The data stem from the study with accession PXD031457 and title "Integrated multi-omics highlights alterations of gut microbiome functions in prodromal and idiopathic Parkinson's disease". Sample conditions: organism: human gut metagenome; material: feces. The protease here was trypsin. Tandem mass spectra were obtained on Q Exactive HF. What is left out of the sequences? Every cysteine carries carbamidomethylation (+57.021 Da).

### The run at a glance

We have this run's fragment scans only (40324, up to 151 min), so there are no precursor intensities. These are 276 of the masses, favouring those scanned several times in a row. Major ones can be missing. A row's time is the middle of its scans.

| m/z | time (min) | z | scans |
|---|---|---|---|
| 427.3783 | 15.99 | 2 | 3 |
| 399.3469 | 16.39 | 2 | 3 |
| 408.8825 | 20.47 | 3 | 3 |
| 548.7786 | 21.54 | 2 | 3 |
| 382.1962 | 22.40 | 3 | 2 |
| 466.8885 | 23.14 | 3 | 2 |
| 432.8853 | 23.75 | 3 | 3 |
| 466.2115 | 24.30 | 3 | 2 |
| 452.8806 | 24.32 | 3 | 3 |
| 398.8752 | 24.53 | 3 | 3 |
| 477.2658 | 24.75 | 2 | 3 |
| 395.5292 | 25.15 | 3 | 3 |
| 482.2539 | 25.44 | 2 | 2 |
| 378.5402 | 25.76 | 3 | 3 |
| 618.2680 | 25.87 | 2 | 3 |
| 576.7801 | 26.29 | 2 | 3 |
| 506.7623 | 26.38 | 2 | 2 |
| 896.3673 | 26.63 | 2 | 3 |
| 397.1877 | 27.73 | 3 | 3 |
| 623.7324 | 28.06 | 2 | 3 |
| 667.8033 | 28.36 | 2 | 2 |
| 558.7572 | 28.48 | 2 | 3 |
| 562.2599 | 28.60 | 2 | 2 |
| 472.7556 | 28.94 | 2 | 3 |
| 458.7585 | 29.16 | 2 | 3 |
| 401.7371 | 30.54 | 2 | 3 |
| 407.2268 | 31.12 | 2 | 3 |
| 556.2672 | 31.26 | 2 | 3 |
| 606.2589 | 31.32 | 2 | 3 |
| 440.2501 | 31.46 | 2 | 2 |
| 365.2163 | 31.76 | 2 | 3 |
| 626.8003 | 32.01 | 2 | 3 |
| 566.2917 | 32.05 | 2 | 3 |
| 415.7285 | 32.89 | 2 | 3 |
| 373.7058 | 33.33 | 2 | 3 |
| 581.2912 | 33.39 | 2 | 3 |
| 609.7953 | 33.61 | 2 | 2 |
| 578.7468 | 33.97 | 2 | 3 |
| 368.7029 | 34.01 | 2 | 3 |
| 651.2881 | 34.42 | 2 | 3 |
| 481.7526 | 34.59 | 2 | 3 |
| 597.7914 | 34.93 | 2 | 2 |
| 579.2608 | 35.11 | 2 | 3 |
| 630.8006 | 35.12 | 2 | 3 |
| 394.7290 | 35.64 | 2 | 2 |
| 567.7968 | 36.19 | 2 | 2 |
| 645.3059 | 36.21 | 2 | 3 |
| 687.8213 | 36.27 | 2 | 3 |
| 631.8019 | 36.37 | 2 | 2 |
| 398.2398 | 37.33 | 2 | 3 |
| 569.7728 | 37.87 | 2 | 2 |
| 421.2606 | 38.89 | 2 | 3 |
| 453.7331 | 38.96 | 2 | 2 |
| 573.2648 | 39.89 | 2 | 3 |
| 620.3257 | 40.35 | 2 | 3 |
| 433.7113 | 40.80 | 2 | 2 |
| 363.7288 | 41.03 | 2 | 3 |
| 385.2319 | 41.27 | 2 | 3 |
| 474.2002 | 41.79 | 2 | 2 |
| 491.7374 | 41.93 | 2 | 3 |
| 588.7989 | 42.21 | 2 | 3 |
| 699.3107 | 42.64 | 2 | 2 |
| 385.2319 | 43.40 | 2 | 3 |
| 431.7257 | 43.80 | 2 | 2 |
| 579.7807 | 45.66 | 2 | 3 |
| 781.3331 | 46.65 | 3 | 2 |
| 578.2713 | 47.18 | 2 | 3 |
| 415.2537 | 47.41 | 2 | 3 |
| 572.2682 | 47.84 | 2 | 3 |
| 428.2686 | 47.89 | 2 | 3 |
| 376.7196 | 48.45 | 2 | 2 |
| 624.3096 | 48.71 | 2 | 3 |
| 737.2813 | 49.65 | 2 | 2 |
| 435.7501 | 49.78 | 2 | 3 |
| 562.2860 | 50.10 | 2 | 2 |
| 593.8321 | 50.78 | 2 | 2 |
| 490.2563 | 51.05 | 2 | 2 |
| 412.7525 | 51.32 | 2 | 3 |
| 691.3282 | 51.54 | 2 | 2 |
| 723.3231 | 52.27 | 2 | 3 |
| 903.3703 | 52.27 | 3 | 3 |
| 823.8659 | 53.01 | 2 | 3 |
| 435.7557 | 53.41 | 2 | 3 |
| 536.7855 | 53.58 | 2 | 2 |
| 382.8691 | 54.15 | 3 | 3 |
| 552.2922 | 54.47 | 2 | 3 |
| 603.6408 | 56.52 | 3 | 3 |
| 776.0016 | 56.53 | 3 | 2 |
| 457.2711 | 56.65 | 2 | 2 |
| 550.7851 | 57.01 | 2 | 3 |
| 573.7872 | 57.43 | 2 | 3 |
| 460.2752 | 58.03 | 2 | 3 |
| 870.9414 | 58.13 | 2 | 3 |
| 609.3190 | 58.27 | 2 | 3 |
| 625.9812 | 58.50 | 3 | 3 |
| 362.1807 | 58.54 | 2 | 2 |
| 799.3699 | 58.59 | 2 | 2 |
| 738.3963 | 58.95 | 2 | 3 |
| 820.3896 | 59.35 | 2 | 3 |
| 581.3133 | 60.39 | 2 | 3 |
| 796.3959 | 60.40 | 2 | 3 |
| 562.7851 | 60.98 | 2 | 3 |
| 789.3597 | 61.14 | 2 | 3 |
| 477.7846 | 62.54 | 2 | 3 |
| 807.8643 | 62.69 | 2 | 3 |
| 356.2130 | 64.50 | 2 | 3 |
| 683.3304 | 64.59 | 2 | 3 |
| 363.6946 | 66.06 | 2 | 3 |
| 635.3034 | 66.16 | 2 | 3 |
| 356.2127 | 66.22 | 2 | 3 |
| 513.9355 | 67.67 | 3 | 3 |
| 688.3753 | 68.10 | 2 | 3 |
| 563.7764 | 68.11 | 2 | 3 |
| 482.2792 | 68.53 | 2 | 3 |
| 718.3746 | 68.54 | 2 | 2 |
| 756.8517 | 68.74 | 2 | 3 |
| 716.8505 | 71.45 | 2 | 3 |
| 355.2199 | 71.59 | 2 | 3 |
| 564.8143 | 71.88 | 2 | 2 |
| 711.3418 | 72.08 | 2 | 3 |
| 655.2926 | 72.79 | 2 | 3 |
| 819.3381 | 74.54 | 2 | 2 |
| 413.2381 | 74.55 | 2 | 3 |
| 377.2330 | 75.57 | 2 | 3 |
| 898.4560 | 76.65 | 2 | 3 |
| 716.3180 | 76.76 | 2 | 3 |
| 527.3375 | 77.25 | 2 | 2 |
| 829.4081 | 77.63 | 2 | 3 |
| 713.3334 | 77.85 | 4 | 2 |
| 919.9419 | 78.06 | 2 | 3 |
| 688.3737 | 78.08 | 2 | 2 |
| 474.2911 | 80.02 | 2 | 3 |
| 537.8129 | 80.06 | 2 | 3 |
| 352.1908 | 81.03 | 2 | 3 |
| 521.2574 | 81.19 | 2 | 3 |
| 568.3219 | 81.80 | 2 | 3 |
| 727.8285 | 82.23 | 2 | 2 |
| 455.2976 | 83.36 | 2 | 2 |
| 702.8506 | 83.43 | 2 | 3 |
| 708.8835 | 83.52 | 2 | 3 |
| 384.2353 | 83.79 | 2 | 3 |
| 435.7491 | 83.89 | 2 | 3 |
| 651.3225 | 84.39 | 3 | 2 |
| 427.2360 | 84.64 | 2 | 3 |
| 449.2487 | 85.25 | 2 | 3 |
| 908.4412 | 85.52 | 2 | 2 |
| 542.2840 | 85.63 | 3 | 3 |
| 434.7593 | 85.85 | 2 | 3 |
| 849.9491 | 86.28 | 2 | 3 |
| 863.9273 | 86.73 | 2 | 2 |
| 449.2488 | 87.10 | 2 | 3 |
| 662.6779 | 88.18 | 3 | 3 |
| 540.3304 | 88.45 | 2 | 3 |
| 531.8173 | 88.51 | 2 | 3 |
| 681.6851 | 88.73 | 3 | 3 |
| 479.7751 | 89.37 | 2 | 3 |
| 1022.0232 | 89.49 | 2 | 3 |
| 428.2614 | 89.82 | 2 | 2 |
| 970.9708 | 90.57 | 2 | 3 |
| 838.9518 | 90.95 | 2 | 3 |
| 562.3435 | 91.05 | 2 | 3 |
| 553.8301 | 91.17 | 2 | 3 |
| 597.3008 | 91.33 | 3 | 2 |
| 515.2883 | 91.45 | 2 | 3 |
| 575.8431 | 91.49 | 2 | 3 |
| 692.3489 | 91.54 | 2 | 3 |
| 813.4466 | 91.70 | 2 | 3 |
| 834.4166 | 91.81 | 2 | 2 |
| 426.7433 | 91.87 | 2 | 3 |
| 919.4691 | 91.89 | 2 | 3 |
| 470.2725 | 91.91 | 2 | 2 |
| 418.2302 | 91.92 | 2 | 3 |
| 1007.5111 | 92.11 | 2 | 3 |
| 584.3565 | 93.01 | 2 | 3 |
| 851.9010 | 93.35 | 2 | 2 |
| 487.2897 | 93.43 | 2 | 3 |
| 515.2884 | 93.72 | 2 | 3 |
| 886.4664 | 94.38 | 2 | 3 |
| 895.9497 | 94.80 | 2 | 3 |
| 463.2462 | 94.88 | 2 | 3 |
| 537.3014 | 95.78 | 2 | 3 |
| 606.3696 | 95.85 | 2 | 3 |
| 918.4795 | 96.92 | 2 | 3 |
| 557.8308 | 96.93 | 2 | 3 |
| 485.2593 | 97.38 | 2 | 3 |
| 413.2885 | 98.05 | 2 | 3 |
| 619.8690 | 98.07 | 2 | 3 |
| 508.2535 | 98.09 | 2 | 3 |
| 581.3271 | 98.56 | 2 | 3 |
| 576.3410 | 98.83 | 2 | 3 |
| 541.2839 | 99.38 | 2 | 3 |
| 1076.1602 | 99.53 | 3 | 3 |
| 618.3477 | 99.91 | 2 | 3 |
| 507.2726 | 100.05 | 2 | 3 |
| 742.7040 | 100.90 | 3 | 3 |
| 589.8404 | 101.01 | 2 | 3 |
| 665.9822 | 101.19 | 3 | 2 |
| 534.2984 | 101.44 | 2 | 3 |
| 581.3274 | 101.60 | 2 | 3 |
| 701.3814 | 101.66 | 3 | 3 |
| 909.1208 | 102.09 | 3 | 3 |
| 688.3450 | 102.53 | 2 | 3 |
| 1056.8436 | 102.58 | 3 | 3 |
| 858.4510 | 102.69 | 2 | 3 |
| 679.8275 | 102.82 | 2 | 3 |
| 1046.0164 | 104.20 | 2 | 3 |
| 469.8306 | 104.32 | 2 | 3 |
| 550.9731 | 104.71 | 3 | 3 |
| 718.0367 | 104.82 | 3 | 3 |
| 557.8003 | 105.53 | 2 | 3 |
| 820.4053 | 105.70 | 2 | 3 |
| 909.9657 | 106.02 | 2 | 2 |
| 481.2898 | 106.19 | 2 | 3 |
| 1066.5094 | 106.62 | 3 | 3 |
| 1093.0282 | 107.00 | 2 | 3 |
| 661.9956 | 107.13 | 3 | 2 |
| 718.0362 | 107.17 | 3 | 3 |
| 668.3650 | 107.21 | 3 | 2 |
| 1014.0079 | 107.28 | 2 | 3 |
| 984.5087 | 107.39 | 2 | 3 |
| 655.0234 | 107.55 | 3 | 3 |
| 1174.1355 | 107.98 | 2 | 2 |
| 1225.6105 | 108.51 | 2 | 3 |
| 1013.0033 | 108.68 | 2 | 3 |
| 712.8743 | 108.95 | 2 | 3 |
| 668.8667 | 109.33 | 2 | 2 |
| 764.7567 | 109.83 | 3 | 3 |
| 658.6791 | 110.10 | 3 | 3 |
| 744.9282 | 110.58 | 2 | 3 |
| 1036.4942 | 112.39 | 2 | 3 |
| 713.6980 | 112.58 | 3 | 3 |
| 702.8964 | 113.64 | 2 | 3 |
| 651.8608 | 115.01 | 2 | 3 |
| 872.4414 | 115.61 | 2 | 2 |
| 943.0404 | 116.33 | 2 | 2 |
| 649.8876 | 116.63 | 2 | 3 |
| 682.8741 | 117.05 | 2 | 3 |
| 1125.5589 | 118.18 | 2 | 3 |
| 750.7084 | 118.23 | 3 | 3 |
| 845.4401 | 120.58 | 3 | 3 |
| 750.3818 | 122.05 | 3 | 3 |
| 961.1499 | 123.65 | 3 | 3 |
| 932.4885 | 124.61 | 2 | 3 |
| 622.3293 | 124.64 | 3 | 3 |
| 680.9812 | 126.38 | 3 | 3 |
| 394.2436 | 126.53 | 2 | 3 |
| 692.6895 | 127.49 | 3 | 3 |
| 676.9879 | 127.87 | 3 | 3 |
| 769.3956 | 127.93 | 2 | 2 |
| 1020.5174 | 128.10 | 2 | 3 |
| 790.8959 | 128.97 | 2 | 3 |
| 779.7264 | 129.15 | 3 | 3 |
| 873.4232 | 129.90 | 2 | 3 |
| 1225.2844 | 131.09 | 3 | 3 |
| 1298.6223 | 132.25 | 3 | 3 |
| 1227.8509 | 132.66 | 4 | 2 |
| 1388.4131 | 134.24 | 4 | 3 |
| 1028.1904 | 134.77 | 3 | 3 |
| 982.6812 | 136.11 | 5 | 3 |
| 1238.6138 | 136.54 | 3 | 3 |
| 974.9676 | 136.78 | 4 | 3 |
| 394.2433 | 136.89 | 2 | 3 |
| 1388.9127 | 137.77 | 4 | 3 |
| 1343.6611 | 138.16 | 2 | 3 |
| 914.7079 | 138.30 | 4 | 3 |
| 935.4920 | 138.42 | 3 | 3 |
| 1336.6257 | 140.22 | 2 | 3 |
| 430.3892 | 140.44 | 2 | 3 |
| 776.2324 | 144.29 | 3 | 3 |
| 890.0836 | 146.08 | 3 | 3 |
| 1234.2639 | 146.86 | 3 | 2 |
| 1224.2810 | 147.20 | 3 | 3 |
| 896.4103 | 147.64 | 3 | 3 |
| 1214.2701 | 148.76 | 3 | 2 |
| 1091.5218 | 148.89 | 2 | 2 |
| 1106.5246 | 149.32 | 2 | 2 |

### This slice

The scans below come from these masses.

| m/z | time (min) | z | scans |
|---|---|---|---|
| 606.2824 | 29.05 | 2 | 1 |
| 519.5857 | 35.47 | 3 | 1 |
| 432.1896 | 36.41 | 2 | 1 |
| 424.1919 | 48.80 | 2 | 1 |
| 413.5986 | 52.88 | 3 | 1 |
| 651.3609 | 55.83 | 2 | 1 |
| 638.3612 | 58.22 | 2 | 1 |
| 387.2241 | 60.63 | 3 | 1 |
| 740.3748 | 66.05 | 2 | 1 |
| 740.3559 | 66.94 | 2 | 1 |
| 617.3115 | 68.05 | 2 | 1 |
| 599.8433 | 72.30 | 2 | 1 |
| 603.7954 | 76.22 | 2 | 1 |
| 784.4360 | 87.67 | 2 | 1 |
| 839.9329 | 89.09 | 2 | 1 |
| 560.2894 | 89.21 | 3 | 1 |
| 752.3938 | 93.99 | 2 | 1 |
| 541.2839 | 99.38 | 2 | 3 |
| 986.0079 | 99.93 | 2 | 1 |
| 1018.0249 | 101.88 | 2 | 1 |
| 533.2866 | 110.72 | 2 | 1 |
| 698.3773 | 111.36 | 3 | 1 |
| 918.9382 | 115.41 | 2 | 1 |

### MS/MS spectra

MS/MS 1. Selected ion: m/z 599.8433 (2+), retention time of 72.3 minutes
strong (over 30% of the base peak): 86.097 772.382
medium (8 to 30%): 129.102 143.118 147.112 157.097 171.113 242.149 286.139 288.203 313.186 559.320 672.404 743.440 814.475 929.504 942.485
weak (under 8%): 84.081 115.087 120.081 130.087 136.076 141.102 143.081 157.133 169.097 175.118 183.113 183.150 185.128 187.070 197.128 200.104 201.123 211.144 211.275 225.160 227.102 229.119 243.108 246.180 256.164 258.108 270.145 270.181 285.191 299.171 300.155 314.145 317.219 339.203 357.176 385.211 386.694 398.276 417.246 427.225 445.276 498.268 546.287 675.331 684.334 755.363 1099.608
Fragment assignments: 84.081 (imm K-NH3), 86.097 (imm L/I), 129.102 (a2+), 130.087 (y1-NH3+), 143.118 (int(GL-CO)), 147.112 (y1+), 157.097 (b2+), 157.133 (int(AL-CO)), 171.113 (int(GL)), 185.128 (int(AL)), 187.070 (int(DA)), 200.104 (int(QA)), 201.123 (int(LD-CO)), 229.119 (int(LD)), 243.108 (int(NQ)), 246.180 (y2+), 258.108 (int(DAA)), 270.181 (b3+), 286.139 (int(GLD)), 299.171 (int(ALN)), 300.155 (int(LDA)), 314.145 (int(NQA)), 317.219 (y3+), 357.176 (int(GLDA)), 385.211 (b4+), 427.225 (int(ALNQ)), 445.276 (y4+), 559.320 (y5+), 672.404 (y6+), 743.440 (y7+), 814.475 (y8+), 929.504 (y9+), 1099.608 (y11+)
Ranked matches: {"VGLDAALNQAVK": 0.99}
Probably co-isolated: AAIGIPEEELR (2+, m/z 599.33): 143.081 (b2+), 175.118 (y1+), 256.164 (b3+), 288.203 (y2+), 313.186 (b4+), 417.246 (y3+), 546.287 (y4+), 675.331 (y5+), 772.382 (y6+), 942.485 (y8+)

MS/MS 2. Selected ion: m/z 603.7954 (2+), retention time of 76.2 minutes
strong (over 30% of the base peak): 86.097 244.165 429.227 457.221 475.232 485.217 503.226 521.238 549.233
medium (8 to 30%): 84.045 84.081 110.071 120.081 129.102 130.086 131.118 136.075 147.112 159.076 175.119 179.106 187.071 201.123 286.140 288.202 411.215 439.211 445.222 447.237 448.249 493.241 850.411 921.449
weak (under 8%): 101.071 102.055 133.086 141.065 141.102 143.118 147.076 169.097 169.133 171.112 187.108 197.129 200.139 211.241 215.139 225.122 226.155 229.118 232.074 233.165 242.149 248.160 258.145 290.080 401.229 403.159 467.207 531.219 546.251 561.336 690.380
Fragment assignments: 84.045 (imm E-H2O), 84.081 (imm K-NH3), 86.097 (imm L/I), 102.055 (imm E), 120.081 (imm F), 129.102 (y1-H2O+), 130.086 (y1-NH3+), 147.112 (y1+), 159.076 (a2+), 187.071 (b2+), 226.155 (y2-H2O+), 244.165 (y2+), 258.145 (a3+), 286.140 (b3+), 403.159 (int(CEL)), 448.249 (y4+), 561.336 (y5+), 690.380 (y6+), 850.411 (y7+), 921.449 (y8+)
Ranked matches: {"ADVACELGFPK": 0.99}

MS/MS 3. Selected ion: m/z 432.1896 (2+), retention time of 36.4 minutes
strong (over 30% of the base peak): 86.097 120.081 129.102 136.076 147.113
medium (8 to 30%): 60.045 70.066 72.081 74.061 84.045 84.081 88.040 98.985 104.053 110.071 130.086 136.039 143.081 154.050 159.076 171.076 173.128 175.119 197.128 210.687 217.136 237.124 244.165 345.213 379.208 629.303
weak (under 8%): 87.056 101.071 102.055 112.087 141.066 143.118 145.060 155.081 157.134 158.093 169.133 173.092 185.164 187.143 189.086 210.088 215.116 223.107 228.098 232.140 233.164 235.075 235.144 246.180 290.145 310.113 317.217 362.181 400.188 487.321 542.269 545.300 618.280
Fragment assignments: 60.045 (a1+), 104.053 (imm M), 112.087 (imm R-NH3), 120.081 (imm F), 136.076 (imm Y), 158.093 (y1-NH3+), 171.076 (b2-CH4SO+), 175.119 (y1+), 215.116 (y2-NH3+), 232.140 (y2+), 235.075 (b2+), 362.181 (y3-NH3+), 379.208 (y3+), 400.188 (precursor-CH4SO++), 542.269 (y4+), 629.303 (y5+)
Ranked matches: {"SM[+15.9949]SYFGR": 0.99}

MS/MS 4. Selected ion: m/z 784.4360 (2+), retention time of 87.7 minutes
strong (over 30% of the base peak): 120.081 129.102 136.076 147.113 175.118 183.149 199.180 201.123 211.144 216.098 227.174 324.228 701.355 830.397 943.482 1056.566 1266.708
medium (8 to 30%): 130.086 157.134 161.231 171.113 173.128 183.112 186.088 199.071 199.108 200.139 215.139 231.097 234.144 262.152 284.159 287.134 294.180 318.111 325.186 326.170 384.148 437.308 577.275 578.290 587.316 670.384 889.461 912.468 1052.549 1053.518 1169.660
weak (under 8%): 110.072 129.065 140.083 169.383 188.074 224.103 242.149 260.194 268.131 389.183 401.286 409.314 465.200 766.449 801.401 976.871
Fragment assignments: 173.128 (a2+), 175.118 (y1+), 183.112 (b2-H2O+), 201.123 (b2+), 262.152 (y2+), 284.159 (b3-H2O+), 324.228 (int(PIL)), 326.170 (int(PEV)), 437.308 (int(PILL)), 587.316 (y5+), 701.355 (y6+), 830.397 (y7+), 943.482 (y8+), 1056.566 (y9+), 1169.660 (y10+), 1266.708 (y11+)
Ranked matches: {"ISTPILLENPEVSR": 0.99}

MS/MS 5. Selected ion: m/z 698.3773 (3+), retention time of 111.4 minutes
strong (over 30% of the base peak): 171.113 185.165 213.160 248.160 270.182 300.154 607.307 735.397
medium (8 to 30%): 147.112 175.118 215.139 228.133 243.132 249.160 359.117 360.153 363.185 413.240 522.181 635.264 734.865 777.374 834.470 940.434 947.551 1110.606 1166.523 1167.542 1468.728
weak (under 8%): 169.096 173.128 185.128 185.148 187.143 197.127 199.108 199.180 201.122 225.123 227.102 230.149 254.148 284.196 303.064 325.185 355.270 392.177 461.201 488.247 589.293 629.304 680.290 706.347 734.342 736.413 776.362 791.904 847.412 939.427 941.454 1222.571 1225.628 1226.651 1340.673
Fragment assignments: 147.112 (y1+), 185.165 (a2+), 213.160 (b2+), 270.182 (b3+), 284.196 (int(LGL)), 300.154 (int(GLE)), 355.270 (int(ILK)), 359.117 (int(GADD)), 360.153 (int(PFD)), 392.177 (int(DYI)), 413.240 (int(LGLE)), 488.247 (int(KPFD)), 706.347 (y12++), 734.865 (y13++), 834.470 (y7+), 847.412 (y15-NH3++), 947.551 (y8+), 1110.606 (y9+), 1225.628 (y10+), 1226.651 (y10+ isotope), 1340.673 (y11+), 1468.728 (y13+)
Ranked matches: {"VLGLELGADDYILKPFDSK": 0.50, "VLGLELGADDYIIKPFDSK": 0.50}
Leucine and isoleucine cannot be told apart here.

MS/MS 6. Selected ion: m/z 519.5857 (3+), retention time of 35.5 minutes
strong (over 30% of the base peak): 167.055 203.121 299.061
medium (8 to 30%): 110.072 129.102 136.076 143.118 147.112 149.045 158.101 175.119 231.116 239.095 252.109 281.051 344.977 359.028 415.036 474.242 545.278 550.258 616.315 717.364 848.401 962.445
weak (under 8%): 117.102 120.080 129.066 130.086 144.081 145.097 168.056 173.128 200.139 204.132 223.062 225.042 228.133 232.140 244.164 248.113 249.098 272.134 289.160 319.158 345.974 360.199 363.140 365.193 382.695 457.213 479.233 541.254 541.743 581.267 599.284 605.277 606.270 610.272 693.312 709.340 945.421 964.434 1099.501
Fragment assignments: 110.072 (imm H), 175.119 (y1+), 272.134 (y2-NH3+), 289.160 (y2+), 360.199 (y6++), 541.254 (b5+), 541.743 (b9++)
Ranked matches: {"QQNVAHCMLVSNR": 0.70, "GRGWGYRGTGYGGGR": 0.10, "something unlisted": 0.20}
More than one peptide fits the precursor and some of the fragments.

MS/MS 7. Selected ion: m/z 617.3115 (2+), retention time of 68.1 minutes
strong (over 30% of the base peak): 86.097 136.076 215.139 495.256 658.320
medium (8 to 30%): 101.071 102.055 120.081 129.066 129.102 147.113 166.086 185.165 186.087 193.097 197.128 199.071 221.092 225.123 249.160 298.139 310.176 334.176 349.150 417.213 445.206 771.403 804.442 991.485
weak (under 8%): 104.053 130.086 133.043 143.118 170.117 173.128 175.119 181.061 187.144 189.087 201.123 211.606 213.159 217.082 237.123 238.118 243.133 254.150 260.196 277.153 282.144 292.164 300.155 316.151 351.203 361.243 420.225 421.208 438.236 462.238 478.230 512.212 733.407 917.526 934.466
Fragment assignments: 86.097 (imm L/I), 101.071 (imm Q), 102.055 (a1+), 129.102 (y1-H2O+), 130.086 (y1-NH3+), 136.076 (imm Y), 147.113 (y1+), 186.087 (int(GQ)), 193.097 (int(GY-CO)), 215.139 (a2+), 221.092 (int(GY)), 225.123 (b2-H2O+), 243.133 (b2+), 249.160 (int(YL-CO)), 277.153 (int(YL)), 282.144 (b3-H2O+), 292.164 (y2-H2O+), 300.155 (b3+), 310.176 (y2+), 334.176 (int(IGY)), 349.150 (int(YGQ)), 420.225 (y3-H2O+), 421.208 (y3-NH3+), 438.236 (y3+), 445.206 (b4-H2O+), 462.238 (int(LYGQ)), 478.230 (y4-NH3+), 495.256 (y4+), 512.212 (int(YGQY)), 658.320 (y5+), 771.403 (y6+), 934.466 (y7+), 991.485 (y8+)
Ranked matches: {"EIGYLYGQYK": 0.99}

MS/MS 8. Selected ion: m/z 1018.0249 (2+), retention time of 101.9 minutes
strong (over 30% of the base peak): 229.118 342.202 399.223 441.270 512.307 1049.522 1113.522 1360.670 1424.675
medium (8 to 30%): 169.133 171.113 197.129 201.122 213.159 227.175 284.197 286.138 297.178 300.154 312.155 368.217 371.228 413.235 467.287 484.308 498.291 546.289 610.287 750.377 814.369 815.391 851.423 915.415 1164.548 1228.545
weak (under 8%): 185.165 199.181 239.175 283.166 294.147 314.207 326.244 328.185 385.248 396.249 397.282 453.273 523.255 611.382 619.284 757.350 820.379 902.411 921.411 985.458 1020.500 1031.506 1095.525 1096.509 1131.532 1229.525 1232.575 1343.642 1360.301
Fragment assignments: 169.133 (int(VP-CO)), 171.113 (int(VA)), 185.165 (int(LV-CO)), 197.129 (int(VP)), 199.181 (int(LL-CO)), 201.122 (a2+), 213.159 (int(LV)), 227.175 (int(LL)), 229.118 (b2+), 284.197 (int(LVA)), 294.147 (y2+), 300.154 (int(PTT)), 312.155 (int(PVD)), 314.207 (a3+), 326.244 (int(LLV)), 342.202 (b3+), 397.282 (int(LLVA)), 441.270 (b4+), 484.308 (a5+), 512.307 (b5+), 523.255 (y4+), 546.289 (y5-CH4SO+), 610.287 (y5+), 611.382 (b6+), 750.377 (y7-CH4SO+), 757.350 (y6+), 814.369 (y7+), 851.423 (y8-CH4SO+), 915.415 (y8+), 1049.522 (y10-CH4SO+), 1095.525 (y10-H2O+), 1096.509 (y10-NH3+), 1113.522 (y10+), 1164.548 (y11-CH4SO+), 1228.545 (y11+), 1360.670 (y13-CH4SO+), 1424.675 (y13+)
Ranked matches: {"DLLVAVPVDPTTGFSTQM[+15.9949]K": 0.99}

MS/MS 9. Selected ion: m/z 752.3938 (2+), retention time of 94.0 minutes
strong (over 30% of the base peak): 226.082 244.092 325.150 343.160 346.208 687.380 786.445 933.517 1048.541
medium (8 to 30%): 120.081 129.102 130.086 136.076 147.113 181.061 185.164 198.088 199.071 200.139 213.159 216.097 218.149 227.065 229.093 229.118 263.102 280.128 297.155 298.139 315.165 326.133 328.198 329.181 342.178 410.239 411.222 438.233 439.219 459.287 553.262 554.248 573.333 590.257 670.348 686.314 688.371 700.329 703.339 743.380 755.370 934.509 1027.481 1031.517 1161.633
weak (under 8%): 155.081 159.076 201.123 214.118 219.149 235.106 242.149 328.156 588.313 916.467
Fragment assignments: 120.081 (imm F), 129.102 (y1-H2O+), 130.086 (y1-NH3+), 147.113 (y1+), 185.164 (int(VI-CO)), 200.139 (y2-H2O+), 201.123 (y2-NH3+), 213.159 (int(VI)), 214.118 (int(VN)), 216.097 (a2+), 218.149 (y2+), 219.149 (y2+ isotope), 226.082 (b2-H2O+), 227.065 (b2-NH3+), 229.093 (int(NN)), 229.118 (int(ID)), 235.106 (int(DF-CO)), 242.149 (int(IQ)), 244.092 (b2+), 263.102 (int(DF)), 315.165 (a3+), 325.150 (b3-H2O+), 326.133 (b3-NH3+), 328.156 (int(VNN)), 328.198 (y3-H2O+), 329.181 (y3-NH3+), 342.178 (int(NNI)), 343.160 (b3+), 346.208 (y3+), 438.233 (b4-H2O+), 439.219 (b4-NH3+), 459.287 (y4+), 553.262 (b5-H2O+), 554.248 (b5-NH3+), 573.333 (y5+), 670.348 (y6-NH3+), 687.380 (y6+), 700.329 (b6-H2O+), 743.380 (precursor-H2O++), 786.445 (y7+), 933.517 (y8+), 934.509 (y8+ isotope), 1027.481 (b9-H2O+), 1031.517 (y9-NH3+), 1048.541 (y9+), 1161.633 (y10+)
Ranked matches: {"QDVIDFVNNIQAK": 0.99}

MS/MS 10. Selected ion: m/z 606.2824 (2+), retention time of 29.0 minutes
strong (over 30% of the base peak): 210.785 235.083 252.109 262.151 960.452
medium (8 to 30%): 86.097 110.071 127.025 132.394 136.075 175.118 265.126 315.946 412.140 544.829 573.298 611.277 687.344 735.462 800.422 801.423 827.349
Fragment assignments: 86.097 (imm L/I), 110.071 (imm H), 175.118 (y1+), 235.083 (b2-NH3+), 252.109 (b2+), 262.151 (y2+), 412.140 (b3+), 573.298 (y5+), 687.344 (y6+), 800.422 (y7+), 801.423 (y7+ isotope), 960.452 (y8+)
Ranked matches: {"NHCINPVDSR": 0.99}

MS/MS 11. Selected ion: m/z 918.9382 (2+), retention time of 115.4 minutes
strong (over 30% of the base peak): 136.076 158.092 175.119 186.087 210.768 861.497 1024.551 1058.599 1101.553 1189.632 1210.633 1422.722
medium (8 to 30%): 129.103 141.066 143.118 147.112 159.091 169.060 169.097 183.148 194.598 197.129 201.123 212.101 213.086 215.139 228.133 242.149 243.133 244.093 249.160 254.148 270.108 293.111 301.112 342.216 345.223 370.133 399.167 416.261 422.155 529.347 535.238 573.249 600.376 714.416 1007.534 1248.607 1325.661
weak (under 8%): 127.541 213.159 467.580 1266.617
Fragment assignments: 136.076 (imm Y), 158.092 (a2+), 159.091 (imm W), 169.060 (b2-NH3+), 175.119 (y1+), 186.087 (b2+), 212.101 (int(NP)), 213.086 (int(PD)), 242.149 (int(LAG)), 301.112 (b3+), 345.223 (y3+), 399.167 (int(PDW)), 416.261 (y4+), 529.347 (y5+), 600.376 (y6+), 714.416 (y7+), 861.497 (y8+), 1007.534 (y9-NH3+), 1024.551 (y9+), 1210.633 (y10+), 1325.661 (y11+), 1422.722 (y12+)
Ranked matches: {"NADNPDWYFNALAGLR": 0.99}

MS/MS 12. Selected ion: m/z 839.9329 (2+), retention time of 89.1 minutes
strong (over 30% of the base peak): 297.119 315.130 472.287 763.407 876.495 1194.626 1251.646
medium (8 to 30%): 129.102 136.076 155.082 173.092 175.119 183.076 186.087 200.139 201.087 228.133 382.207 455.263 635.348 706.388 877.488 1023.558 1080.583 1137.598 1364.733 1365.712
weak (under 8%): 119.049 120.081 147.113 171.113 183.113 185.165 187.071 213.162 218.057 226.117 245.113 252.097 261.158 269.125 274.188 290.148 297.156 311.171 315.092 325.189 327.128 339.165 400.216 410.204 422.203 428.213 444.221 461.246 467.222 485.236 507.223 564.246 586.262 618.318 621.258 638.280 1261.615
Fragment assignments: 120.081 (imm F), 136.076 (imm Y), 171.113 (int(LG)), 173.092 (a2+), 175.119 (y1+), 183.076 (b2-H2O+), 186.087 (int(AN)), 200.139 (int(NL-CO)), 201.087 (b2+), 228.133 (int(NL)), 261.158 (int(FL)), 274.188 (y2+), 297.119 (b3-H2O+), 315.130 (b3+), 400.216 (a4+), 410.204 (b4-H2O+), 428.213 (b4+), 455.263 (y4-NH3+), 461.246 (int(YPTV)), 467.222 (b5-H2O+), 472.287 (y4+), 485.236 (b5+), 618.318 (y5-NH3+), 635.348 (y5+), 706.388 (y6+), 763.407 (y7+), 876.495 (y8+), 877.488 (y8+ isotope), 1023.558 (y9+), 1080.583 (y10+), 1137.598 (y11+), 1194.626 (y12+), 1251.646 (y13+), 1364.733 (y14+)
Ranked matches: {"EANLGGGGFLGAYPTVR": 0.99}

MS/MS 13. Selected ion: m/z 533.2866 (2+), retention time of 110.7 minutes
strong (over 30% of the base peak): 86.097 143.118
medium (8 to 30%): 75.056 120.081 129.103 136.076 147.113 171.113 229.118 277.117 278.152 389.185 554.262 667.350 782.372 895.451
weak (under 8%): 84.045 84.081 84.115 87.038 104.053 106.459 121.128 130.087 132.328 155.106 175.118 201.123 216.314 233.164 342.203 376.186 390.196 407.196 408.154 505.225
Fragment assignments: 84.045 (imm E-H2O), 84.081 (imm K-NH3), 86.097 (imm L/I), 104.053 (imm M), 120.081 (imm F), 129.103 (y1-H2O+), 130.087 (y1-NH3+), 143.118 (a2+), 147.113 (y1+), 171.113 (b2+), 201.123 (int(ID-CO)), 229.118 (int(ID)), 277.117 (int(FE)), 278.152 (y2+), 342.203 (int(IID)), 376.186 (int(DLF)), 389.185 (y3-H2O+), 390.196 (int(LFE)), 407.196 (y3+), 408.154 (int(FEM)), 505.225 (int(DLFE)), 554.262 (y4+), 667.350 (y5+), 782.372 (y6+), 895.451 (y7+)
Ranked matches: {"GIIDLFEMK": 0.99}

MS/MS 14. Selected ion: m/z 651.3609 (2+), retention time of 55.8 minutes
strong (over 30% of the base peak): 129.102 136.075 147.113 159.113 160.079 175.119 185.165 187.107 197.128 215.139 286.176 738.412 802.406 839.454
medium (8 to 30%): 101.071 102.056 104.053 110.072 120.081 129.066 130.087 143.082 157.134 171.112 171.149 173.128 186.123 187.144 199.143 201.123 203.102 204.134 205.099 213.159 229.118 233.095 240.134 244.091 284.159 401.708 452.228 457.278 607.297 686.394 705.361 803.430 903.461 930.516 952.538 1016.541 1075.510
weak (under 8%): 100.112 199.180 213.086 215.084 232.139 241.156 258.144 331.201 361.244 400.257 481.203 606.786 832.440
Fragment assignments: 104.053 (imm M), 129.102 (y1-H2O+), 130.087 (y1-NH3+), 147.113 (y1+), 159.113 (a2+), 187.107 (b2+), 286.176 (b3+), 400.257 (y4+), 401.708 (y8++), 452.228 (y9++), 457.278 (y5+), 705.361 (y7+), 738.412 (y8-CH4SO+), 802.406 (y8+), 839.454 (y9-CH4SO+), 903.461 (y9+), 952.538 (y10-CH4SO+), 1016.541 (y10+)
Ranked matches: {"SVVITPTM[+15.9949]GPGVK": 0.99}

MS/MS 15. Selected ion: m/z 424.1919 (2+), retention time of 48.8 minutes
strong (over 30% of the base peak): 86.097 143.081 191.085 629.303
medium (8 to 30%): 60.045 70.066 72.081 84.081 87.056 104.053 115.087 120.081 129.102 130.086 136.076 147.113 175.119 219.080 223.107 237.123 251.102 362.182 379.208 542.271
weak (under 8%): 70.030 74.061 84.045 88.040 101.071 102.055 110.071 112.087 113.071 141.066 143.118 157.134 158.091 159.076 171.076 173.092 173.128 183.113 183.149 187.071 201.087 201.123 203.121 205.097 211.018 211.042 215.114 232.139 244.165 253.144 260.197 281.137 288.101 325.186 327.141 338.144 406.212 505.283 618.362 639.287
Relative to scan 3, the neutral mass is about 16.00 Da lighter. Shared peaks include that scan's y1+, y2+, y3+, y4+ and y5+. Moved by the same mass: scan 3's b2+ to 219.080.
Fragment assignments: 60.045 (a1+), 104.053 (imm M), 112.087 (imm R-NH3), 120.081 (imm F), 136.076 (imm Y), 158.091 (y1-NH3+), 175.119 (y1+), 191.085 (a2+), 215.114 (y2-NH3+), 219.080 (b2+), 232.139 (y2+), 288.101 (b3-H2O+), 362.182 (y3-NH3+), 379.208 (y3+), 542.271 (y4+), 629.303 (y5+)
Ranked matches: {"SMSYFGR": 0.99}

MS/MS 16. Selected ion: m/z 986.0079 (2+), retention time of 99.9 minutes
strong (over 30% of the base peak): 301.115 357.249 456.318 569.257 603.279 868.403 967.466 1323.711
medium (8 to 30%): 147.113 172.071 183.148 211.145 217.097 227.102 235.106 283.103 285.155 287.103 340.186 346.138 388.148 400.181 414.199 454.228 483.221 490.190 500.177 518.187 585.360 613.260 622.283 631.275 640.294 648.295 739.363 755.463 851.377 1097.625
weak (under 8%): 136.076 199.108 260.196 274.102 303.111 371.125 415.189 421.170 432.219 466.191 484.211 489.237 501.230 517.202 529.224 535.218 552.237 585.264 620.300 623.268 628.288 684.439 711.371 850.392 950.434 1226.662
Fragment assignments: 147.113 (y1+), 217.097 (b2-H2O+), 235.106 (b2+), 260.196 (y2+), 274.102 (int(SEG)), 283.103 (int(EGN-H2O)), 285.155 (int(GNL)), 301.115 (int(EGN)), 340.186 (int(LPE)), 346.138 (b3-H2O+), 357.249 (y3+), 388.148 (int(SEGN)), 400.181 (int(NDAV)), 414.199 (int(EGNL)), 421.170 (b4+), 454.228 (int(NLPE)), 456.318 (y4+), 517.202 (b5-H2O+), 518.187 (b5-NH3+), 535.218 (b5+), 569.257 (int(PEIND)), 585.360 (y5+), 620.300 (a6+), 631.275 (b6-NH3+), 640.294 (int(PEINDA)), 648.295 (b6+), 684.439 (y6+), 755.463 (y7+), 1097.625 (y10+), 1226.662 (y11+), 1323.711 (y12+)
Ranked matches: {"FSEGNLPEINDAVEVPLK": 0.99}

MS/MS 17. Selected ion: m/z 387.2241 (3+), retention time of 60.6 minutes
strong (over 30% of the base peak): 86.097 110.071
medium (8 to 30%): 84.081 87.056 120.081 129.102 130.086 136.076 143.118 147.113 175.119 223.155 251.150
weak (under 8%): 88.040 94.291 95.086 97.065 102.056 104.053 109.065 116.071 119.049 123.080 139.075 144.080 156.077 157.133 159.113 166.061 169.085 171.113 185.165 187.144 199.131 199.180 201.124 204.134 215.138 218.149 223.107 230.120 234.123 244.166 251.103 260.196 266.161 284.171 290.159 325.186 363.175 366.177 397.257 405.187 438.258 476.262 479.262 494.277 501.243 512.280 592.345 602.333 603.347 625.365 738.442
Fragment assignments: 84.081 (imm K-NH3), 86.097 (imm L/I), 87.056 (a1+), 88.040 (imm D), 110.071 (imm H), 129.102 (y1-H2O+), 130.086 (y1-NH3+), 143.118 (int(GI-CO)), 147.113 (y1+), 171.113 (int(GI)), 199.131 (y3++), 223.155 (int(IH-CO)), 251.150 (int(IH)), 266.161 (y2-H2O+), 284.171 (y2+), 366.177 (int(DLH)), 397.257 (y3+), 405.187 (b4-NH3+), 438.258 (y7++), 479.262 (int(HIID)), 494.277 (y4-H2O+), 512.280 (y4+), 625.365 (y5+), 738.442 (y6+)
Ranked matches: {"NGIHIIDLHK": 0.99}

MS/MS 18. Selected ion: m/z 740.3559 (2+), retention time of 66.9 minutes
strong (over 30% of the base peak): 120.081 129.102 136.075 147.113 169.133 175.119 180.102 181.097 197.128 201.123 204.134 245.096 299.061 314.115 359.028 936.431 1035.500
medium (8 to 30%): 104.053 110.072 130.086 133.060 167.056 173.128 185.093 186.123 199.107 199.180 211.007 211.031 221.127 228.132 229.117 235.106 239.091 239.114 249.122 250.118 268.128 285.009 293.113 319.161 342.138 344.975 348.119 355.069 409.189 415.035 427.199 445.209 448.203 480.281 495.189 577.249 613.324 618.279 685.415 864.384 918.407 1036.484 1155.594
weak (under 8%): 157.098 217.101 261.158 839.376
Fragment assignments: 104.053 (imm M), 129.102 (y1-H2O+), 130.086 (y1-NH3+), 136.075 (imm Y), 147.113 (y1+), 181.097 (b2-CH4SO+), 186.123 (y2-H2O+), 204.134 (y2+), 217.101 (a2+), 245.096 (b2+), 268.128 (b3-CH4SO+), 314.115 (b3-H2O+), 319.161 (y3+), 427.199 (b4-H2O+), 445.209 (b4+), 448.203 (y4+), 480.281 (b5-CH4SO+), 577.249 (y5+), 618.279 (int(PVYEE)), 839.376 (y7+), 936.431 (y8+), 1035.500 (y9+)
Ranked matches: {"M[+15.9949]PSIVPVYEEDGK": 0.99}

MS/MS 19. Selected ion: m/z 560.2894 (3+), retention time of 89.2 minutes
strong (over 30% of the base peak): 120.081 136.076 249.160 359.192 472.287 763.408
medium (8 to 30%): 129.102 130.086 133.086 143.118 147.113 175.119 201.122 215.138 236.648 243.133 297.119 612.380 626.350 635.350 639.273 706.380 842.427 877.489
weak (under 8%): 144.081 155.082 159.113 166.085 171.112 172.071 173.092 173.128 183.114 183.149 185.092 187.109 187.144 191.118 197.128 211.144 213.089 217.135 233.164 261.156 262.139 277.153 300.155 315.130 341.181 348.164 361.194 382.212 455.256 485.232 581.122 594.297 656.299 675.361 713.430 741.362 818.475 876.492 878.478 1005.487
Same neutral mass as scan 12, in a different charge state and at about the same time. Recurring here: scan 12's b3+, b5+, y1+, y4+, y5+, y6+, y7+ and y8+.
Fragment assignments: 120.081 (imm F), 136.076 (imm Y), 143.118 (int(LG-CO)), 171.112 (int(LG)), 172.071 (int(GGG)), 173.092 (a2+), 173.128 (int(TV-CO)), 175.119 (y1+), 183.114 (int(TV-H2O)), 201.122 (int(TV)), 233.164 (int(FL-CO)), 236.648 (y4++), 261.156 (int(FL)), 297.119 (b3-H2O+), 315.130 (b3+), 382.212 (y7++), 455.256 (y4-NH3+), 472.287 (y4+), 485.232 (b5+), 635.350 (y5+), 639.273 (b8-NH3+), 656.299 (b8+), 706.380 (y6+), 763.408 (y7+), 876.492 (y8+)
Ranked matches: {"EANLGGGGFLGAYPTVR": 0.99}

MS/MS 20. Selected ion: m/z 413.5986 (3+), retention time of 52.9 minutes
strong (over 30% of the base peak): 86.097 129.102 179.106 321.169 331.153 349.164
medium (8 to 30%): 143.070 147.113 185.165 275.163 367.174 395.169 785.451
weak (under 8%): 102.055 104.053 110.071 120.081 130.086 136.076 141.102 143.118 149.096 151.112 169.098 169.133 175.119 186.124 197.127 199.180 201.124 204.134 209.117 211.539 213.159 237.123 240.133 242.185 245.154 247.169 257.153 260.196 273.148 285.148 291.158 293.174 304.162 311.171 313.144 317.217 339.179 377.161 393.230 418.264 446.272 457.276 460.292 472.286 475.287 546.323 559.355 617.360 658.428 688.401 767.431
Fragment assignments: 86.097 (imm L/I), 129.102 (y1-H2O+), 130.086 (y1-NH3+), 147.113 (y1+), 185.165 (a2+), 201.124 (y4-NH3++), 213.159 (b2+), 240.133 (int(PAA)), 242.185 (y2-H2O+), 260.196 (y2+), 311.171 (int(PAAA)), 317.217 (y3+), 393.230 (y9++), 418.264 (y4+), 457.276 (y10++), 475.287 (y5+), 546.323 (y6+), 617.360 (y7+), 688.401 (y8+), 767.431 (y9-H2O+), 785.451 (y9+)
Ranked matches: {"VLIKPAAAGTGLK": 0.65, "VLLKPAAAGTGLK": 0.35}
Leucine and isoleucine cannot be told apart here.

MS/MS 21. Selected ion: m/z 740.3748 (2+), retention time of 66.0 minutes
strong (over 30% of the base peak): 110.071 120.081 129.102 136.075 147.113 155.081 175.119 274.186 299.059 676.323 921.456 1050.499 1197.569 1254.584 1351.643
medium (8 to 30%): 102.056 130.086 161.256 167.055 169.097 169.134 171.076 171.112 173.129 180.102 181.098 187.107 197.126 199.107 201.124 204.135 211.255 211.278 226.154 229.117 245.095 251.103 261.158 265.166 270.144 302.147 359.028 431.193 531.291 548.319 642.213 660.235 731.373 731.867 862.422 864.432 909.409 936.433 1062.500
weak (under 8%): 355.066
Fragment assignments: 102.056 (imm E), 120.081 (imm F), 136.075 (imm Y), 155.081 (int(PG)), 175.119 (y1+), 226.154 (b2+), 265.166 (b3-H2O+), 302.147 (int(PGF)), 431.193 (int(PGFE)), 531.291 (y4-NH3+), 548.319 (y4+), 676.323 (y12++), 731.373 (precursor-H2O++), 731.867 (precursor-H2O++ isotope), 864.432 (y7+), 921.456 (y8+), 1050.499 (y9+), 1197.569 (y10+), 1254.584 (y11+), 1351.643 (y12+)
Ranked matches: {"KPGFEGGQMPLYR": 0.99}

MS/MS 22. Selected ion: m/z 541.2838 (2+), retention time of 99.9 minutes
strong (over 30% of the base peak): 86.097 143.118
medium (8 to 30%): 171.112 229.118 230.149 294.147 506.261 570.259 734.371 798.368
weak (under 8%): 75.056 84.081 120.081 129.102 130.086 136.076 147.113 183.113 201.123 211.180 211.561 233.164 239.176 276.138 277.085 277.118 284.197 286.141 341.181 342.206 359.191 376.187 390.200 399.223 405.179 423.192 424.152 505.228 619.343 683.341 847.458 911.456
Compared with scan 13, this peptide measures about 15.99 Da heavier. Recurring here: scan 13's b2+ and y1+. Shifted by that mass: that scan's y2+ to 294.147, y3+ to 423.192, y4+ to 570.259, y5+ to 683.341, y6+ to 798.368.
Fragment assignments: 84.081 (imm K-NH3), 86.097 (imm L/I), 120.081 (imm F), 129.102 (y1-H2O+), 130.086 (y1-NH3+), 143.118 (a2+), 147.113 (y1+), 171.112 (b2+), 201.123 (int(ID-CO)), 229.118 (int(ID)), 230.149 (y2-CH4SO+), 276.138 (y2-H2O+), 277.085 (int(EM[+15.9949])), 277.118 (y2-NH3+), 284.197 (b3+), 294.147 (y2+), 342.206 (int(IID)), 359.191 (y3-CH4SO+), 376.187 (int(DLF)), 390.200 (int(LFE)), 399.223 (b4+), 405.179 (y3-H2O+), 423.192 (y3+), 424.152 (int(FEM[+15.9949])), 505.228 (int(DLFE)), 506.261 (y4-CH4SO+), 570.259 (y4+), 619.343 (y5-CH4SO+), 683.341 (y5+), 734.371 (y6-CH4SO+), 798.368 (y6+), 847.458 (y7-CH4SO+), 911.456 (y7+)
Ranked matches: {"GIIDLFEM[+15.9949]K": 0.99}

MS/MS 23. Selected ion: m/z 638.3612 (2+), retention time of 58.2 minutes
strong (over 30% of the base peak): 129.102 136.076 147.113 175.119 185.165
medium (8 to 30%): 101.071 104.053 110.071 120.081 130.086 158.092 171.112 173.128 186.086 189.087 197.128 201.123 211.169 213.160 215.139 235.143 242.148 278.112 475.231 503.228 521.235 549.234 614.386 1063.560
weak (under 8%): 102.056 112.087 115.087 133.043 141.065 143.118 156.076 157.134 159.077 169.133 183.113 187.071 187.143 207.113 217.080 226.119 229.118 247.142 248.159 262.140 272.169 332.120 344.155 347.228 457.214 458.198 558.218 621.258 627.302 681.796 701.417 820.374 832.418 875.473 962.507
Fragment assignments: 129.102 (y1-H2O+), 130.086 (y1-NH3+), 147.113 (y1+), 185.165 (a2+), 213.160 (b2+), 347.228 (y3+), 614.386 (y6+), 701.417 (y7+), 875.473 (y9+), 962.507 (y10+), 1063.560 (y11+)
Ranked matches: {"VLTSSSSPGISLK": 0.99}

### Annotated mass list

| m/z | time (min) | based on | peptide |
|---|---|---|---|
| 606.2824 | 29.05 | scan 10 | NHCINPVDSR |
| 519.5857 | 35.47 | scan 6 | QQNVAHCMLVSNR (uncertain) |
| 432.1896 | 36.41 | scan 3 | SM[+15.9949]SYFGR |
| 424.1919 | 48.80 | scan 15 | SMSYFGR |
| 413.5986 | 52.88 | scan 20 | VLIKPAAAGTGLK (I or L uncertain) |
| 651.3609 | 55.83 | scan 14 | SVVITPTM[+15.9949]GPGVK |
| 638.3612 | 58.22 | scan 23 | VLTSSSSPGISLK |
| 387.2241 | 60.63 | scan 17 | NGIHIIDLHK |
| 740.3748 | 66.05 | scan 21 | KPGFEGGQMPLYR |
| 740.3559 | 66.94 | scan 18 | M[+15.9949]PSIVPVYEEDGK |
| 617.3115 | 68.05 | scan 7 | EIGYLYGQYK |
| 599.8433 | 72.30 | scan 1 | VGLDAALNQAVK |
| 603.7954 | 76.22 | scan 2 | ADVACELGFPK |
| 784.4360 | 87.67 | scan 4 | ISTPILLENPEVSR |
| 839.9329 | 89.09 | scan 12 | EANLGGGGFLGAYPTVR |
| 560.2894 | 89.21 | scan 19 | EANLGGGGFLGAYPTVR |
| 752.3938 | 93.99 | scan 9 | QDVIDFVNNIQAK |
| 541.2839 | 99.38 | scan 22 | GIIDLFEM[+15.9949]K |
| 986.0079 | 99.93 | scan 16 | FSEGNLPEINDAVEVPLK |
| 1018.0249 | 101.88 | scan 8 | DLLVAVPVDPTTGFSTQM[+15.9949]K |
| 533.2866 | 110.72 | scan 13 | GIIDLFEMK |
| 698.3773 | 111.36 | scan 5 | VLGLELGADDYILKPFDSK (I or L uncertain) |
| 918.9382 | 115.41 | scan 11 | NADNPDWYFNALAGLR |